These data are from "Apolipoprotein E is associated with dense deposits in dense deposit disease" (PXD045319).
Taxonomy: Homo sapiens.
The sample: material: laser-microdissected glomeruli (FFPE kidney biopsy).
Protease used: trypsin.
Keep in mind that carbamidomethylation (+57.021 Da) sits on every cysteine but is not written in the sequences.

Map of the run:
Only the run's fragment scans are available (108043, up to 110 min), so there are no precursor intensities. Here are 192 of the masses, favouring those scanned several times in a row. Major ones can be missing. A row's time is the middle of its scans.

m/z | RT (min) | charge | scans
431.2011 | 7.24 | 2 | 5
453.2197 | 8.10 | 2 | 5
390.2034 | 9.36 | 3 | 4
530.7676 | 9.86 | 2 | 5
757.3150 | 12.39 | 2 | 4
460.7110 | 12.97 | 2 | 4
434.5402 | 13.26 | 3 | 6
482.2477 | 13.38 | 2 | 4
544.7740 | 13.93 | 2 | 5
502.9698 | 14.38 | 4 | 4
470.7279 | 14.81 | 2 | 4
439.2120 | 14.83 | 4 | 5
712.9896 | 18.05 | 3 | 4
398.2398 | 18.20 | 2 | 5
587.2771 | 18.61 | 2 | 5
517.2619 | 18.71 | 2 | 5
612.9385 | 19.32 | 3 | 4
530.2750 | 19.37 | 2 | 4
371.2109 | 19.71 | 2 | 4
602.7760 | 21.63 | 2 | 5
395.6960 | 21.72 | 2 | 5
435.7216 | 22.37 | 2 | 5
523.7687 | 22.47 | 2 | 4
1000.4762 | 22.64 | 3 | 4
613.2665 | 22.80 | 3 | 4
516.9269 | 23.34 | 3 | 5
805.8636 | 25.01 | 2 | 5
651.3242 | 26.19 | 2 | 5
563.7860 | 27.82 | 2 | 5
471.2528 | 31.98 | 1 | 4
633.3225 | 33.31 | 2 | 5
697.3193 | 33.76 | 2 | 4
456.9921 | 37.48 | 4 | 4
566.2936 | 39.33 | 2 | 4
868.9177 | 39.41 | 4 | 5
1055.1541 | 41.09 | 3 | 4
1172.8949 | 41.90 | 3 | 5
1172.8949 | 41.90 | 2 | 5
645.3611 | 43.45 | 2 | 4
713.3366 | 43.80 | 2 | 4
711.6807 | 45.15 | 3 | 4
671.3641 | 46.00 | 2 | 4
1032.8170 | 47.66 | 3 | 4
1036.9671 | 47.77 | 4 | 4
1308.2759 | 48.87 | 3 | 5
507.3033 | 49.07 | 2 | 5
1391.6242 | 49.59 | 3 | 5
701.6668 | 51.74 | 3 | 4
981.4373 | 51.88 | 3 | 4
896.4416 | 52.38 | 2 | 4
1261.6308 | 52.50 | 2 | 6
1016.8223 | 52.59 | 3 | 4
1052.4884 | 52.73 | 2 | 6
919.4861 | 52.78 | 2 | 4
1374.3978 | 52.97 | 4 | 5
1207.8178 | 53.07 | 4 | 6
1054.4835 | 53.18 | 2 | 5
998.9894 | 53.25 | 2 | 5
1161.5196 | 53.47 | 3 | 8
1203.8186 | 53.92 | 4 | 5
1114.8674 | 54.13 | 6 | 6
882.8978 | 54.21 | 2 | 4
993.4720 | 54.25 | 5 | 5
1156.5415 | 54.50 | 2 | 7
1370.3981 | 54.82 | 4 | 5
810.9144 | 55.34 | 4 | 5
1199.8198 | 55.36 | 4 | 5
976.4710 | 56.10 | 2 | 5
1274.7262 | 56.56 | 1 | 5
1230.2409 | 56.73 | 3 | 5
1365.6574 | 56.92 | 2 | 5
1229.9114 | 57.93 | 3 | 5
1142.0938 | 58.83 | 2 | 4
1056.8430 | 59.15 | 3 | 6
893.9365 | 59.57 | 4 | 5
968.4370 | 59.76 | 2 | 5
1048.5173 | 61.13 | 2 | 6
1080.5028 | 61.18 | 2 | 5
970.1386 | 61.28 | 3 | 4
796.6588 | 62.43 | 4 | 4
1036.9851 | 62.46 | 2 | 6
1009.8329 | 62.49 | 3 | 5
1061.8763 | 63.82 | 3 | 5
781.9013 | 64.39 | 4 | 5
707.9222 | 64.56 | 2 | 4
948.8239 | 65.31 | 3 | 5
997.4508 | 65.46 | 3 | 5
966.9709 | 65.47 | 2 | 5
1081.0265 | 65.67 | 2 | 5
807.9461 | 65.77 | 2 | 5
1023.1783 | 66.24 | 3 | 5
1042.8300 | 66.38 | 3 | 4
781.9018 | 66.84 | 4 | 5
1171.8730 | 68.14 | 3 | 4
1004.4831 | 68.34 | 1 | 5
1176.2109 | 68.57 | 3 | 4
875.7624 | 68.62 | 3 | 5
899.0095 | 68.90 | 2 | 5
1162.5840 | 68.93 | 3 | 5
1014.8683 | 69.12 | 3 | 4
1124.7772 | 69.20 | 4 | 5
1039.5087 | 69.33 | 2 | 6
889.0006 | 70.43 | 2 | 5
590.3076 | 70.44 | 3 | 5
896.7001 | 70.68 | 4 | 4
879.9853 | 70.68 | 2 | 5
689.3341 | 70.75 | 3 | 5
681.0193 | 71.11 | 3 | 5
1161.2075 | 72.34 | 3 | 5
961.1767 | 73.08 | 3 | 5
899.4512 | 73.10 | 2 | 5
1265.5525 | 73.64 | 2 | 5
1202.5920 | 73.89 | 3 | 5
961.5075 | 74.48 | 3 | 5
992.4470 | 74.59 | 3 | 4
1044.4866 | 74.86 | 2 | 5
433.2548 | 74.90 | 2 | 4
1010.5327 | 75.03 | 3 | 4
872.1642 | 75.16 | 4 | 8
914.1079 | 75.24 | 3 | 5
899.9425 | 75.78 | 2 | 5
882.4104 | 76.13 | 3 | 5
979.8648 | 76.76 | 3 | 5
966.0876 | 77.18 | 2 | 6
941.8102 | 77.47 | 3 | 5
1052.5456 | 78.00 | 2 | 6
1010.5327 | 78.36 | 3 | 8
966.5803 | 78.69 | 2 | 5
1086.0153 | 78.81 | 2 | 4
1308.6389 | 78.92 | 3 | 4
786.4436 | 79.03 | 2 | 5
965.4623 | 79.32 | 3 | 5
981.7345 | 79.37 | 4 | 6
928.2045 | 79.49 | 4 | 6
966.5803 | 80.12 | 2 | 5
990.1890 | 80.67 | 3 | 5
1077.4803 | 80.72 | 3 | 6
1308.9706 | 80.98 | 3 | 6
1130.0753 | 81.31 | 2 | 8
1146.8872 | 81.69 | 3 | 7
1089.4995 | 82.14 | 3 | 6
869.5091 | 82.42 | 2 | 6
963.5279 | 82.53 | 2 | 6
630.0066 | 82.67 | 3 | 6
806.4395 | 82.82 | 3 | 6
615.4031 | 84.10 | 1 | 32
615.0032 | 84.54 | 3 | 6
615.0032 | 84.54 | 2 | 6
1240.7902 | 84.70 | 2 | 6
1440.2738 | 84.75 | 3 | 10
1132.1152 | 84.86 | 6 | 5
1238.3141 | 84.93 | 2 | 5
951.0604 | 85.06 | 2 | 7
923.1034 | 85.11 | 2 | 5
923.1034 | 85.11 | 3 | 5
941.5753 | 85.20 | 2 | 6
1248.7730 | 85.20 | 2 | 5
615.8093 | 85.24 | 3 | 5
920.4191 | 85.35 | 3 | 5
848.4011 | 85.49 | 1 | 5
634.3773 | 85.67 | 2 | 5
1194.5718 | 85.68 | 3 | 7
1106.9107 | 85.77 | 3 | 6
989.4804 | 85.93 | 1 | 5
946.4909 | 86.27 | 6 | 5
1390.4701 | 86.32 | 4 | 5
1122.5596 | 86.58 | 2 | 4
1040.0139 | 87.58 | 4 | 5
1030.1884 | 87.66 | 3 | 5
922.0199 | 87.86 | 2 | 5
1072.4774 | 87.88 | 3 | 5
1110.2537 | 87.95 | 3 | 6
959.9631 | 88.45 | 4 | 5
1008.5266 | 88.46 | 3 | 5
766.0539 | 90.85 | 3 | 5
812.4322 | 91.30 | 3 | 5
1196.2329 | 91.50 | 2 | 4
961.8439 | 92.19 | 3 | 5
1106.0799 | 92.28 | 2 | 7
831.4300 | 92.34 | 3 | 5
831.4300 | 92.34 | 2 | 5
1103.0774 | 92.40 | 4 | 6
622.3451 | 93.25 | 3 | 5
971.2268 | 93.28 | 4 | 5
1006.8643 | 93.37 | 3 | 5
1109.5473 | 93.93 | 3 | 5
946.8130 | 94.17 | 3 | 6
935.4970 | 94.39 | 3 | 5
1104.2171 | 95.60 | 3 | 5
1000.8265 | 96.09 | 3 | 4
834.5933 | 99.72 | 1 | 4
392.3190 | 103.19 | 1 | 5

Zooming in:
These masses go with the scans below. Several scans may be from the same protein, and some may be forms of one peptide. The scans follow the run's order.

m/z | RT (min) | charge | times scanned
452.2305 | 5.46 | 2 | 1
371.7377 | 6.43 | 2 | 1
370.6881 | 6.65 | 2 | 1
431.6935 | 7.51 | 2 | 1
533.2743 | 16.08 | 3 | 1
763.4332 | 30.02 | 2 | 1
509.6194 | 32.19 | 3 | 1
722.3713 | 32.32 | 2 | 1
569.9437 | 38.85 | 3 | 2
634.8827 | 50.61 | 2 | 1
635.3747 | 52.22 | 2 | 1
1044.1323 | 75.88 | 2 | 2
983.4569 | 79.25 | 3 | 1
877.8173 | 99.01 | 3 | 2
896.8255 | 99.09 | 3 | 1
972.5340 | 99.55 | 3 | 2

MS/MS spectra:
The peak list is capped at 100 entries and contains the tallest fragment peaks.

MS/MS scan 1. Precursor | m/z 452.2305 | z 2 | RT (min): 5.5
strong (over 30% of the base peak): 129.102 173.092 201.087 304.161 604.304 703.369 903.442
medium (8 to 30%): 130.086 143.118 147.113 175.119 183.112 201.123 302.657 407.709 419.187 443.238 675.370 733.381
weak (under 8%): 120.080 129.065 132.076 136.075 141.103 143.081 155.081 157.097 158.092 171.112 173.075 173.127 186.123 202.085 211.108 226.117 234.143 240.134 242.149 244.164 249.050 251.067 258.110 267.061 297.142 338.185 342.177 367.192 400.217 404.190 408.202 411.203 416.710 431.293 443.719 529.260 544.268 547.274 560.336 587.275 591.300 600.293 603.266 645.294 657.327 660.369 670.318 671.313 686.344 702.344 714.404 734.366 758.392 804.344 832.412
Annotated peaks: 175.119 y(1) +R, 304.161 y(2) +E, 419.187 y(3) +D, 547.274 y(4) +K, 604.304 y(5) +G, 302.657 y(5)++, 703.369 y(6) +V, 832.412 y(7) +E, 416.710 y(7)++, 201.087 b(2) +AE, 600.293 b(6), 158.092 y(1)-NH3, 587.275 y(5)-NH3, 686.344 y(6)-NH3, 407.709 y(7)-H2O++, 408.202 y(7)-NH3++, 173.092 a(2), 443.719 p-NH3++, 129.102 VG-CO internal, 157.097 VG internal, 186.123 GK internal, 400.217 VGKD internal
First choice: AEVGKDER (0.99)
From: Band 4.1-like protein 2 (EPB41L2, O43491)

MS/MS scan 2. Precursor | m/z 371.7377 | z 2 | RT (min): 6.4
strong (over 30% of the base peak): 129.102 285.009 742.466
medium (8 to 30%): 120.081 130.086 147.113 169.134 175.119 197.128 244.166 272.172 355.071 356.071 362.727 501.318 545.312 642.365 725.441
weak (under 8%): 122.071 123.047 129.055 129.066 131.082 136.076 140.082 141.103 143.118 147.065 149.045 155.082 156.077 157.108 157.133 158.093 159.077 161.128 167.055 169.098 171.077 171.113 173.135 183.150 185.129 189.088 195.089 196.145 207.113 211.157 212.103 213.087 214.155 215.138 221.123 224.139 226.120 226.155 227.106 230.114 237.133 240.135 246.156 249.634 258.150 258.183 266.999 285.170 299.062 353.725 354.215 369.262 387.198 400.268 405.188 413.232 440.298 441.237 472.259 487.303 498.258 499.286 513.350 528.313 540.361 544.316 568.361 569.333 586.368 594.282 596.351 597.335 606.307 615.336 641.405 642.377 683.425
Annotated peaks: 175.119 y(1) +R, 246.156 y(2) +A, 487.303 y(5) +IAG, 586.368 y(6) +V, 369.262 b(3) +RVI, 440.298 b(4) +A, 568.361 b(6) +GA, 157.108 y(1)-H2O, 158.093 y(1)-NH3, 285.170 y(3)-H2O, 540.361 a(6), 742.466 p
First choice: RVIAGAR (0.90)
From: Isoform Delta of Stromal cell-derived factor 1 (CXCL12, P48061-4)

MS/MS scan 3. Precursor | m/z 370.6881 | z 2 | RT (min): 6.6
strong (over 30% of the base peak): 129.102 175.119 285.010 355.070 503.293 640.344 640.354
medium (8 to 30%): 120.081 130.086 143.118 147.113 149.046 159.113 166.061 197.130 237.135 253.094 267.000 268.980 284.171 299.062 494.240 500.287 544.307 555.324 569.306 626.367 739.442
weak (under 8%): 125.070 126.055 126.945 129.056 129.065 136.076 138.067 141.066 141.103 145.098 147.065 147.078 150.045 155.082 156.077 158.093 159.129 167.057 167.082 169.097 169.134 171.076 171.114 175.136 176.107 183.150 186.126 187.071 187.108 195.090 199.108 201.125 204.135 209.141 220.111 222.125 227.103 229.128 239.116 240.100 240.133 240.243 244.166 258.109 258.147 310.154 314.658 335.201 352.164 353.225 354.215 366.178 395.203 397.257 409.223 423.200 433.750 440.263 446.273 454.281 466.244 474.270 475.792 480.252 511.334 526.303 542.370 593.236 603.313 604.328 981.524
Annotated peaks: 147.113 y(1) +K, 204.135 y(2) +G, 603.313 y(6), 237.135 b(2) +HV, 352.164 b(3) +D, 423.200 b(4) +A, 129.102 y(1)-H2O, 130.086 y(1)-NH3, 186.126 y(2)-H2O, 187.108 y(2)-NH3, 209.141 a(2), 395.203 a(4)
First choice: HVDANGK (0.90)
From: Tumor susceptibility gene 101 protein (TSG101, Q99816)

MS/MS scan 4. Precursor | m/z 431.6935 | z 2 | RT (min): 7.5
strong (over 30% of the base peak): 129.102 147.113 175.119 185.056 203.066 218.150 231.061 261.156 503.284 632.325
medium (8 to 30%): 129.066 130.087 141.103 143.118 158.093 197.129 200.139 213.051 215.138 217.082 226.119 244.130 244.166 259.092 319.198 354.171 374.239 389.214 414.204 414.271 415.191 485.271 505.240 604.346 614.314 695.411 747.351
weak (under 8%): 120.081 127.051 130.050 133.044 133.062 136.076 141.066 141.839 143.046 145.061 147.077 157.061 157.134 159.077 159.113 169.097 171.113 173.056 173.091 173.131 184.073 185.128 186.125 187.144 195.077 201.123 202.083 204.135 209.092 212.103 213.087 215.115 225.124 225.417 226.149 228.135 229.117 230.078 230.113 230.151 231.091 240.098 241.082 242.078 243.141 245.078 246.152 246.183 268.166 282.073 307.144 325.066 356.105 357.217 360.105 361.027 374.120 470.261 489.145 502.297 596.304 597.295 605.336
Annotated peaks: 147.113 y(1) +K, 261.156 y(2) +N, 374.239 y(3) +L, 503.284 y(4) +E, 632.325 y(5) +E, 747.351 y(6) +D, 231.061 b(2) +N(deam)D, 360.105 b(3) +E, 489.145 b(4) +E, 129.102 y(1)-H2O, 130.087 y(1)-NH3, 244.130 y(2)-NH3, 357.217 y(3)-NH3, 485.271 y(4)-H2O, 243.141 y(4)-H2O++, 614.314 y(5)-H2O, 213.051 b(2)-H2O, 203.066 a(2), 374.120 DEE internal
First choice: N(deam)DEELNK (0.99)
From: Histone H2AX (H2AX, P16104) (or a close relative)

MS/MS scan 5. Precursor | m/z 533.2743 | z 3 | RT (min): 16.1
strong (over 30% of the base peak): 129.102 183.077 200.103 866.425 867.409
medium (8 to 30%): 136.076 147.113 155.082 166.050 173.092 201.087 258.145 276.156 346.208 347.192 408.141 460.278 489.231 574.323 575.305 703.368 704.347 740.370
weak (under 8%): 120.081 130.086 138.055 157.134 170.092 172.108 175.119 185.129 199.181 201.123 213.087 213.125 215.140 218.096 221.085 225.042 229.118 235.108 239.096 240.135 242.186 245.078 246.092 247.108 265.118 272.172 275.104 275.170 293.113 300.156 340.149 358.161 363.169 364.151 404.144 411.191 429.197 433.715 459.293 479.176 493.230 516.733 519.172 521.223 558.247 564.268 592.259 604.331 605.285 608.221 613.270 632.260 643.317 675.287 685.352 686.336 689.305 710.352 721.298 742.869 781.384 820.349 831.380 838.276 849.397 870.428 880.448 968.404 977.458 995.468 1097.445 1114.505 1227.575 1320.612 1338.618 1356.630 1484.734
Annotated peaks: 147.113 y(1) +K, 604.331 y(5), 870.428 y(7) +EH, 1114.505 y(9) +DE, 1227.575 y(10) +L, 1356.630 y(11) +E, 1484.734 y(12) +K, 742.869 y(12)++, 242.186 b(2) +LK, 605.285 b(10)++, 1338.618 b(11) +E, 129.102 y(1)-H2O, 130.086 y(1)-NH3, 977.458 b(8)-NH3, 489.231 b(8)-NH3++, 1320.612 b(11)-H2O
First choice: LKELDEEHSQELK (0.90)
From: STE20-like serine/threonine-protein kinase (SLK, Q9H2G2)

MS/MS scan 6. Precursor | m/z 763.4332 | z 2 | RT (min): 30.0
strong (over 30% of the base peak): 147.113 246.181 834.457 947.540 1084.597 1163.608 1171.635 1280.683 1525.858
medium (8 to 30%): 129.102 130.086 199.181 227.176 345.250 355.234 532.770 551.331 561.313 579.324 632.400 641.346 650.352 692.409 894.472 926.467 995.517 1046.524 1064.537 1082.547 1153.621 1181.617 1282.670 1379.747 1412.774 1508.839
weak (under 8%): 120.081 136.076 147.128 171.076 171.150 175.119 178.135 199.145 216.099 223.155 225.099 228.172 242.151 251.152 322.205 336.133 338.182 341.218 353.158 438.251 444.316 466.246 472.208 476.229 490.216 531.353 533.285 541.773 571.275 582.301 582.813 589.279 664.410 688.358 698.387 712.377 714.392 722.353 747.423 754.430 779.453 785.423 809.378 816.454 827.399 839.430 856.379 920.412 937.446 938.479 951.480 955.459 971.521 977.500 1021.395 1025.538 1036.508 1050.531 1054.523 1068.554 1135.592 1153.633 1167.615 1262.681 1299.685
Annotated peaks: 147.113 y(1) +K, 246.181 y(2) +V, 345.250 y(3) +V, 444.316 y(4) +V, 531.353 y(5) +S, 632.400 y(6) +T, 747.423 y(7) +D, 834.457 y(8) +S, 947.540 y(9) +I, 1084.597 y(10) +H, 1171.635 y(11) +S, 1299.685 y(12) +Q, 650.352 y(12)++, 1412.774 y(13) +L, 227.176 b(2) +IL, 355.234 b(3) +Q, 579.324 b(5) +SH, 692.409 b(6) +I, 894.472 b(8) +SD, 995.517 b(9) +T, 1082.547 b(10) +S, 541.773 b(10)++, 1181.617 b(11) +V, 1280.683 b(12) +V, 1379.747 b(13) +V, 129.102 y(1)-H2O, 130.086 y(1)-NH3, 228.172 y(2)-H2O, 816.454 y(8)-H2O, 1153.621 y(11)-H2O, 1282.670 y(12)-NH3, 641.346 y(12)-H2O++, 561.313 b(5)-H2O, 977.500 b(9)-H2O, 1064.537 b(10)-H2O, 532.770 b(10)-H2O++, 1163.608 b(11)-H2O, 582.301 b(11)-H2O++, 1262.681 b(12)-H2O, 199.181 a(2), 551.331 a(5), 664.410 a(6), 754.430 p-H2O++, 1525.858 p, 171.150 VV-CO internal, 199.145 VV internal, 216.099 QS internal, 223.155 HI-CO internal, 225.099 SH internal, 242.151 LQ internal, 251.152 HI internal, 338.182 SHI internal, 353.158 QSH internal
First choice: ILQSHISDTSVVVK (0.99)
From: Keratin, type II cuticular Hb1 (KRT81, Q14533) (or a close relative), a common contaminant

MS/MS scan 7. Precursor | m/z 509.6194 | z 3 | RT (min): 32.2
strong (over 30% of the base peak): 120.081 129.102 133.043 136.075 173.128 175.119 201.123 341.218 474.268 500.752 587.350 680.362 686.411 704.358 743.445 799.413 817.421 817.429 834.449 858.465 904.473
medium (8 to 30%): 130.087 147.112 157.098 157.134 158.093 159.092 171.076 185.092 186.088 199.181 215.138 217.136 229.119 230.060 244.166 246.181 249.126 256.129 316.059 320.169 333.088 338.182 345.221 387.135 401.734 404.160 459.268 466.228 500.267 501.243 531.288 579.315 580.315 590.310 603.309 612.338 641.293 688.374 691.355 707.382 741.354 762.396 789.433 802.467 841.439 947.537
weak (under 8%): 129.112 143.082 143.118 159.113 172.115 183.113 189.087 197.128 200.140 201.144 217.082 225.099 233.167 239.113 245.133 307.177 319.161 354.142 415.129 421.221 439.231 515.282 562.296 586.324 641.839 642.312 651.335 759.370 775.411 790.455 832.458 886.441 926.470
Against scan 6, the neutral mass is about 0.98 Da heavier. The peaks in common include scan 6's y(1), y(2), y(8) and y(9). Moved by the same mass: scan 6's b(5) to 580.315.
Annotated peaks: 147.112 y(1) +K, 246.181 y(2) +V, 173.128 y(3)++ +V, 834.449 y(8), 947.537 y(9) +I, 474.268 y(9)++, 586.324 y(11)++ +SH, 707.382 y(13)++ +LQ(deam), 580.315 b(5), 129.102 y(1)-H2O, 130.087 y(1)-NH3, 817.429 y(8)-NH3, 641.839 y(12)-H2O++, 562.296 b(5)-H2O, 199.181 a(2)
First choice: ILQ(deam)SHISDTSVVVK (0.95)
From: Keratin, type II cuticular Hb1 (KRT81, Q14533) (or a close relative), a common contaminant

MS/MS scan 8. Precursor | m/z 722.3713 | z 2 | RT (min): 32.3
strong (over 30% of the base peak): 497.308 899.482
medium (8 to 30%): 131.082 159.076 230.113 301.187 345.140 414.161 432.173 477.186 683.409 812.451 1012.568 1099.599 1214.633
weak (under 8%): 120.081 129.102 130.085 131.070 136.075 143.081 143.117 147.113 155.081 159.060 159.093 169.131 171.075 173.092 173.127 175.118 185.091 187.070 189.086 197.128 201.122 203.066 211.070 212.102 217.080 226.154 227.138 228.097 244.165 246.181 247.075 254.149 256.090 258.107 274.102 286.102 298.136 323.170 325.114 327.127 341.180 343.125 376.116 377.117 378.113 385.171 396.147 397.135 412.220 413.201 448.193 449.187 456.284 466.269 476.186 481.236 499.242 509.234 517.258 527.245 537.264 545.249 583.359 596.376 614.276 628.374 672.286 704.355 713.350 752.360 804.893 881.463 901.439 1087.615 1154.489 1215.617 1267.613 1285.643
Annotated peaks: 147.113 y(1) +K, 244.165 y(2) +P, 301.187 y(3) +G, 497.308 y(5) +PV, 596.376 y(6) +V, 683.409 y(7) +S, 812.451 y(8) +E, 899.482 y(9) +S, 1012.568 y(10) +I, 1099.599 y(11) +S, 1214.633 y(12) +D, 159.076 b(2) +SA, 230.113 b(3) +A, 345.140 b(4) +D, 432.173 b(5) +S, 129.102 y(1)-H2O, 130.085 y(1)-NH3, 226.154 y(2)-H2O, 227.138 y(2)-NH3, 212.102 b(3)-H2O, 327.127 b(4)-H2O, 414.161 b(5)-H2O, 527.245 b(6)-H2O, 614.276 b(7)-H2O, 131.082 a(2), 143.081 AA internal, 155.081 GP internal, 173.127 SI-CO internal, 187.070 AD internal, 189.086 SE-CO internal, 197.128 VP internal, 201.122 SI internal, 203.066 DS internal, 217.080 SE internal, 254.149 PVG internal, 256.090 ADS-H2O internal, 258.107 AAD internal, 274.102 ADS internal, 413.201 ESVP internal
First choice: SAADSISESVPVGPK (0.99)
From: Ubiquitin carboxyl-terminal hydrolase 5 (USP5, P45974)

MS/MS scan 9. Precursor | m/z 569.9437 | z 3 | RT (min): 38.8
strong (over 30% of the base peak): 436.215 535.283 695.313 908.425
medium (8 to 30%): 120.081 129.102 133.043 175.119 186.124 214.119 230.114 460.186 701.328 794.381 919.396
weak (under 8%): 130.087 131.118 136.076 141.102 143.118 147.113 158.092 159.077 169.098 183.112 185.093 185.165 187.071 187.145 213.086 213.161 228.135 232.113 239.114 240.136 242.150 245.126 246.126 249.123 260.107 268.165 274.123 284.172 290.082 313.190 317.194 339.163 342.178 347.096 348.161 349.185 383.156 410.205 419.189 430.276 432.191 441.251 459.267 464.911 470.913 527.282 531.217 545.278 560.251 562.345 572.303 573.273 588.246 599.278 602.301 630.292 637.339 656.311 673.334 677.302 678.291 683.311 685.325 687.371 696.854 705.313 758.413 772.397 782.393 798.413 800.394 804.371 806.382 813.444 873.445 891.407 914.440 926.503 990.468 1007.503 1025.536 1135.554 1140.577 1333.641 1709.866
Annotated peaks: 175.119 y(1) +R, 349.185 y(3) +SS, 436.215 y(4) +S, 535.283 y(5) +V, 695.313 y(6) +C, 348.161 y(6)++, 794.381 y(7) +V, 908.425 y(8) +N, 1007.503 y(9) +V, 1135.554 y(11) +GA, 274.123 b(2) +LC, 460.186 b(4) +EG, 573.273 b(5) +I, 630.292 b(6) +G, 701.328 b(7) +A, 800.394 b(8) +V, 914.440 b(9) +N, 158.092 y(1)-NH3, 245.126 y(2)-NH3, 419.189 y(4)-NH3, 677.302 y(6)-H2O, 678.291 y(6)-NH3, 891.407 y(8)-NH3, 990.468 y(9)-NH3, 683.311 b(7)-H2O, 782.393 b(8)-H2O, 246.126 a(2), 432.191 a(4), 545.278 a(5), 602.301 a(6), 673.334 a(7), 772.397 a(8), 159.077 EG-CO internal, 186.124 VN-CO internal, 187.071 EG internal, 214.119 VN internal, 228.135 GIG internal, 232.113 VC-CO internal, 242.150 IGA internal, 260.107 VC internal, 290.082 CE internal, 313.190 VNV internal, 342.178 GAVN internal, 133.043 immonium C(cam)
First choice: LCEGIGAVNVCVSSSR (0.99)
From: Keratin, type II cuticular Hb1 (KRT81, Q14533) (or a close relative), a common contaminant

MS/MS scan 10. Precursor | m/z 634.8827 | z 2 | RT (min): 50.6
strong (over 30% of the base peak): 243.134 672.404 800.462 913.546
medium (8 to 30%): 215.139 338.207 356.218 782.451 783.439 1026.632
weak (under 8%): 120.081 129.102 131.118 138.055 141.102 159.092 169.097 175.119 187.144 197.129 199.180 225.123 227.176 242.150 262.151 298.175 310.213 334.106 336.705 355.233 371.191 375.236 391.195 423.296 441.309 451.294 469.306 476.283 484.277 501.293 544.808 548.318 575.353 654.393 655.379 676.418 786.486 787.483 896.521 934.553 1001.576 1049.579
Annotated peaks: 175.119 y(1) +R, 262.151 y(2) +S, 375.236 y(3) +I, 476.283 y(4) +T, 575.353 y(5) +V, 672.404 y(6) +P, 336.705 y(6)++, 800.462 y(7) +Q, 913.546 y(8) +L, 1026.632 y(9) +L, 243.134 b(2) +EL, 356.218 b(3) +L, 469.306 b(4) +L, 654.393 y(6)-H2O, 655.379 y(6)-NH3, 782.451 y(7)-H2O, 783.439 y(7)-NH3, 896.521 y(8)-NH3, 225.123 b(2)-H2O, 338.207 b(3)-H2O, 451.294 b(4)-H2O, 215.139 a(2), 441.309 a(4), 197.129 PV internal, 199.180 LL-CO internal, 227.176 LL internal, 242.150 LQ internal, 298.175 PVT internal, 355.233 LLQ internal
First choice: ELLLQPVTISR (0.99)
From: Actin-related protein 2/3 complex subunit 4 (ARPC4, P59998)

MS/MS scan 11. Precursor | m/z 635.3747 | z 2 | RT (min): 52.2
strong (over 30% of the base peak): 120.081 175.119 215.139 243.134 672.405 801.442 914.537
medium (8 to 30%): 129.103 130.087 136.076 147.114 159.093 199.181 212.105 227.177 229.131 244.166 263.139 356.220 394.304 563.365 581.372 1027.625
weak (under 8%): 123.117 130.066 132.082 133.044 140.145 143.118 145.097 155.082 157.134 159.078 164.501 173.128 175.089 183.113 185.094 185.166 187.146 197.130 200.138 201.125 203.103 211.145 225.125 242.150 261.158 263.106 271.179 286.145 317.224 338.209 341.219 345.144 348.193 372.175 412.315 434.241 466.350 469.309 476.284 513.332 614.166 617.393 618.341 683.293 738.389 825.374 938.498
Compared with scan 10, the neutral mass is about 0.98 Da heavier. The peaks in common include that scan's b(2), b(3), b(4), y(1), y(4) and y(6). Shifted by that mass: scan 10's y(7) to 801.442, y(8) to 914.537, y(9) to 1027.625.
Annotated peaks: 175.119 y(1) +R, 476.284 y(4) +TIS, 672.405 y(6) +PV, 801.442 y(7) +Q(deam), 914.537 y(8) +L, 1027.625 y(9) +L, 243.134 b(2) +EL, 356.220 b(3) +L, 469.309 b(4) +L, 225.125 b(2)-H2O, 338.209 b(3)-H2O, 215.139 a(2), 173.128 VT-CO internal, 183.113 VT-H2O internal, 197.130 PV internal, 199.181 LL-CO internal, 201.125 VT internal, 227.177 LL internal
First choice: ELLLQ(deam)PVTISR (0.99)
From: Actin-related protein 2/3 complex subunit 4 (ARPC4, P59998)

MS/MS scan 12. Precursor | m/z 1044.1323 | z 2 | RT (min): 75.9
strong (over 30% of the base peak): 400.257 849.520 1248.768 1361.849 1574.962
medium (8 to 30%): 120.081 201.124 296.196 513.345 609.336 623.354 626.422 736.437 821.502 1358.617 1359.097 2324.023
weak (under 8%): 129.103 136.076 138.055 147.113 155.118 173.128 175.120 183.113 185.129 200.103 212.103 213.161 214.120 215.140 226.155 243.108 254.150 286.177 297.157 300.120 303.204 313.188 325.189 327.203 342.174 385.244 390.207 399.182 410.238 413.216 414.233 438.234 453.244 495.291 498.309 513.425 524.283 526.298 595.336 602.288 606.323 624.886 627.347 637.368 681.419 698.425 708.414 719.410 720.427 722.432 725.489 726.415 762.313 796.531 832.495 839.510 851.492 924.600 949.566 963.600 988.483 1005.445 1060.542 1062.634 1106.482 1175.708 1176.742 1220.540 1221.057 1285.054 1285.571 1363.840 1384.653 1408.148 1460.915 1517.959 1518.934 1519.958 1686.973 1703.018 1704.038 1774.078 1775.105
Annotated peaks: 147.113 y(1) +K, 303.204 y(2) +K(fo), 400.257 y(3) +P, 513.345 y(4) +L, 626.422 y(5) +L, 725.489 y(6) +V, 796.531 y(7) +A, 924.600 y(8) +Q, 1248.768 y(11) +PNI, 624.886 y(11)++, 1361.849 y(12) +L, 681.419 y(12)++, 1460.915 y(13) +V, 1517.959 y(14) +G, 1574.962 y(15) +G, 1703.018 y(16) +Q, 1774.078 y(17) +A, 201.124 b(2) +VT, 385.244 b(4) +IA, 627.347 b(7) +QGG, 726.415 b(8) +V, 839.510 b(9) +L, 129.103 y(1)-H2O, 286.177 y(2)-NH3, 183.113 b(2)-H2O, 296.196 b(3)-H2O, 495.291 b(5)-H2O, 609.336 b(7)-H2O, 708.414 b(8)-H2O, 821.502 b(9)-H2O, 173.128 a(2), 698.425 a(8), 185.129 IA internal, 200.103 AQ internal, 212.103 PN internal, 213.161 VL internal, 214.120 GGV internal, 215.140 TI internal, 226.155 PK(fo)-CO internal, 243.108 QGG internal, 254.150 PK(fo) internal, 313.188 IAQ internal, 325.189 LPN internal, 327.203 GGVL internal, 414.233 TIAQ internal, 453.244 PNIQ internal, 524.283 PNIQA internal, 623.354 PNIQAV internal
First choice: VTIAQGGVLPNIQAVLLPK(fo)K (0.90)
From: Histone H2AX (H2AX, P16104) (or a close relative)

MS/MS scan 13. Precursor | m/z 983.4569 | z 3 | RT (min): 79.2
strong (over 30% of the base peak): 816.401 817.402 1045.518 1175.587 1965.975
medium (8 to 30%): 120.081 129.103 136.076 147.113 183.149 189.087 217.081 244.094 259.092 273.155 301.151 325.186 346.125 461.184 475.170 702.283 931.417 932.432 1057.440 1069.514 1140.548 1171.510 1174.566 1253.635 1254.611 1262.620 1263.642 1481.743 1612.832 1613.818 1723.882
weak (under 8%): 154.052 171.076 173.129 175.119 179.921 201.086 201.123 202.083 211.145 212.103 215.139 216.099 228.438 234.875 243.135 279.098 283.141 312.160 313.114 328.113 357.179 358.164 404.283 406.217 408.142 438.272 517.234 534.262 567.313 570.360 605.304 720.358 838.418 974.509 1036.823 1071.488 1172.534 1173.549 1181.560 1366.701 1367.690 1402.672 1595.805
Annotated peaks: 147.113 y(1) +K, 570.360 y(5), 1069.514 y(9), 1140.548 y(10) +A, 1253.635 y(11) +L, 1366.701 y(12) +I, 1481.743 y(13) +D, 1723.882 y(15) +EI, 217.081 b(2) +SE, 346.125 b(3) +E, 475.170 b(4) +E, 129.103 y(1)-H2O, 1172.534 y(20)-NH3++, 328.113 b(3)-H2O, 189.087 a(2), 136.076 immonium Y
First choice: SEEELEDYMVEIDILASCDHPNIVK (0.90)
From: STE20-like serine/threonine-protein kinase (SLK, Q9H2G2)

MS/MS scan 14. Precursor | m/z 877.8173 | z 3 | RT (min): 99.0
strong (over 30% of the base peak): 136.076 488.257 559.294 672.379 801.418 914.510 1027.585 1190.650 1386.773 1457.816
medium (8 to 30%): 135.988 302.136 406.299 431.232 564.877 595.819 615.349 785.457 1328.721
Annotated peaks: 488.257 y(5), 559.294 y(6) +A, 672.379 y(7) +L, 801.418 y(8) +E, 914.510 y(9) +L, 1328.721 y(13), 431.232 b(4), 615.349 b(6) +LA, 785.457 b(8) +AV, 1027.585 b(10) +LE, 1190.650 b(11) +Y, 1386.773 b(13)-H2O, 1457.816 b(14)-H2O, 302.136 TAE internal, 136.076 immonium Y
First choice: APVYLAAVLEYLTAEILELAGNAAR (0.90)
From: Histone H2AX (H2AX, P16104) (or a close relative)

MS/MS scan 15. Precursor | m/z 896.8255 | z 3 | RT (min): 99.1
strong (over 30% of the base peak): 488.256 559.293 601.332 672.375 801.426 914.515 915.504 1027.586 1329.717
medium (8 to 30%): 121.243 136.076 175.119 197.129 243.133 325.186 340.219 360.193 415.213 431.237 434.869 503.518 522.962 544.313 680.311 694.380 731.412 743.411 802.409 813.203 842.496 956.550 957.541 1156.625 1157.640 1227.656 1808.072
Relative to scan 14, this peptide measures about 57.02 Da heavier. Recurring here: scan 14's y(6), y(8) and y(9). Moved by the same mass: scan 14's b(4) to 488.256 (b(5) here), b(6) to 672.375 (b(7) here).
Annotated peaks: 175.119 y(1) +R, 431.237 y(4) +NAA, 559.293 y(6) +AG, 801.426 y(8) +EL, 914.515 y(9) +L, 1027.586 y(10) +I, 1156.625 y(11) +E, 1227.656 y(12) +A, 325.186 b(4), 488.256 b(5) +Y, 601.332 b(6) +L, 672.375 b(7) +A, 743.411 b(8) +A, 915.504 y(17)-NH3++, 197.129 PV internal, 243.133 LE internal, 360.193 PVY internal, 544.313 PVYLA internal, 136.076 immonium Y
First choice: GAPVYLAAVLEYLTAEILELAGNAAR (0.99)
From: Histone H2AX (H2AX, P16104) (or a close relative)

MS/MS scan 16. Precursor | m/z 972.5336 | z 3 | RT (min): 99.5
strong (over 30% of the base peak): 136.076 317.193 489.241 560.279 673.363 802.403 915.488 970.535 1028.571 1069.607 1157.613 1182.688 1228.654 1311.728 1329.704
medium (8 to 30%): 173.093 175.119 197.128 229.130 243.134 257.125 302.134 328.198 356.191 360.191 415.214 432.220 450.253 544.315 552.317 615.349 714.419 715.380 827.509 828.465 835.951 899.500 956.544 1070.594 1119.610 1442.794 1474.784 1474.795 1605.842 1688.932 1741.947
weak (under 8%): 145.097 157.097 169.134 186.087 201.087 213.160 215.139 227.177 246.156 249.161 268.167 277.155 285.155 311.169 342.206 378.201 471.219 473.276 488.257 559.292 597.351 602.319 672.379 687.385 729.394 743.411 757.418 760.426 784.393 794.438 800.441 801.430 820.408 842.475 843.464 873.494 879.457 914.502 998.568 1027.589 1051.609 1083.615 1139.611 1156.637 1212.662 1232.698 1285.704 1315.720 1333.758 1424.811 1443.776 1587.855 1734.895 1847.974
Compared with scan 15, the neutral mass is about 227.12 Da heavier. The peaks in common include scan 15's y(1), y(6), y(8), y(9), y(10) and y(11). Shifted by that mass: scan 15's b(4) to 552.317 (b(7) here), b(5) to 715.380 (b(8) here), b(6) to 828.465 (b(9) here), b(7) to 899.500 (b(10) here), b(8) to 970.535 (b(11) here).
Annotated peaks: 175.119 y(1) +R, 246.156 y(2) +A, 317.193 y(3) +A, 488.257 y(5) +GN, 559.292 y(6) +A, 672.379 y(7) +L, 801.430 y(8) +E, 914.502 y(9) +L, 1027.589 y(10) +I, 1156.637 y(11) +E, 157.097 b(2) +VG, 285.155 b(4) +AG, 356.191 b(5) +A, 552.317 b(7) +PV, 715.380 b(8) +Y, 828.465 b(9) +L, 899.500 b(10) +A, 970.535 b(11) +A, 1069.607 b(12) +V, 1182.688 b(13) +L, 1311.728 b(14) +E, 1474.795 b(15) +Y, 1688.932 b(17) +LT, 229.130 y(2)-NH3, 784.393 y(8)-NH3, 1139.611 y(11)-NH3, 915.488 y(17)-NH3++, 1741.947 b(18)-H2O, 328.198 a(5), 687.385 a(8), 145.097 TA-CO internal, 169.134 PV-CO internal, 173.093 TA internal, 186.087 NA internal, 197.128 PV internal, 201.087 AE internal, 213.160 VL internal, 215.139 LT internal, 227.177 IL internal, 243.134 LE internal, 249.161 YL-CO internal, 257.125 NAA internal, 268.167 APV internal, 277.155 YL internal, 302.134 TAE internal, 360.191 PVY internal, 378.201 YLT internal, 473.276 PVYL internal, 544.315 PVYLA internal, 615.349 PVYLAA internal, 136.076 immonium Y
First choice: VGAGAPVYLAAVLEYLTAEILELAGNAAR (0.99)
From: Histone H2AX (H2AX, P16104) (or a close relative)

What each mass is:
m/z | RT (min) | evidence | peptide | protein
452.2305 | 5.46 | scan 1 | AEVGKDER | EPB41L2
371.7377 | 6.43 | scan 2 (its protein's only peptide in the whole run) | RVIAGAR | CXCL12 (rests on one peptide)
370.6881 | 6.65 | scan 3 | HVDANGK | TSG101
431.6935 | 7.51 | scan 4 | N(deam)DEELNK | H2AX (or a close relative)
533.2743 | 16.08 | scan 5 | LKELDEEHSQELK | SLK
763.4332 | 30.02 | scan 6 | ILQSHISDTSVVVK | KRT81 (or a close relative), a contaminant
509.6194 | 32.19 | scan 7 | ILQ(deam)SHISDTSVVVK | KRT81 (or a close relative), a contaminant
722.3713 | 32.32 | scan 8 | SAADSISESVPVGPK | USP5
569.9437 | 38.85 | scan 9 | LCEGIGAVNVCVSSSR | KRT81 (or a close relative), a contaminant
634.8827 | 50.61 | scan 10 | ELLLQPVTISR | ARPC4
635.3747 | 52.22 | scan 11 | ELLLQ(deam)PVTISR | ARPC4
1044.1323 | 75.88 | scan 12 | VTIAQGGVLPNIQAVLLPK(fo)K | H2AX (or a close relative)
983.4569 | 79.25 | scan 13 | SEEELEDYMVEIDILASCDHPNIVK | SLK
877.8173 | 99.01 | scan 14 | APVYLAAVLEYLTAEILELAGNAAR | H2AX (or a close relative)
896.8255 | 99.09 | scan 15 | GAPVYLAAVLEYLTAEILELAGNAAR | H2AX (or a close relative)
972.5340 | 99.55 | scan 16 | VGAGAPVYLAAVLEYLTAEILELAGNAAR | H2AX (or a close relative)

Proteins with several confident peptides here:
- Scans 4, 12, 14, 15 and 16: 5 peptides of Histone H2AX (H2AX, P16104). These scans cover residues 44-72, 90-96 and 101-120 of its 143 residues. Each could also come from a close relative.
- Scans 5 and 13: 2 peptides of STE20-like serine/threonine-protein kinase (SLK, Q9H2G2). These scans cover residues 69-93 and 1164-1176 of its 1235 residues.
- Scans 6, 7 and 9: 2 peptides of Keratin, type II cuticular Hb1 (KRT81, Q14533), a common contaminant. These scans cover residues 249-262 and 417-432 of its 505 residues. 1 of the peptides could also come from a close relative.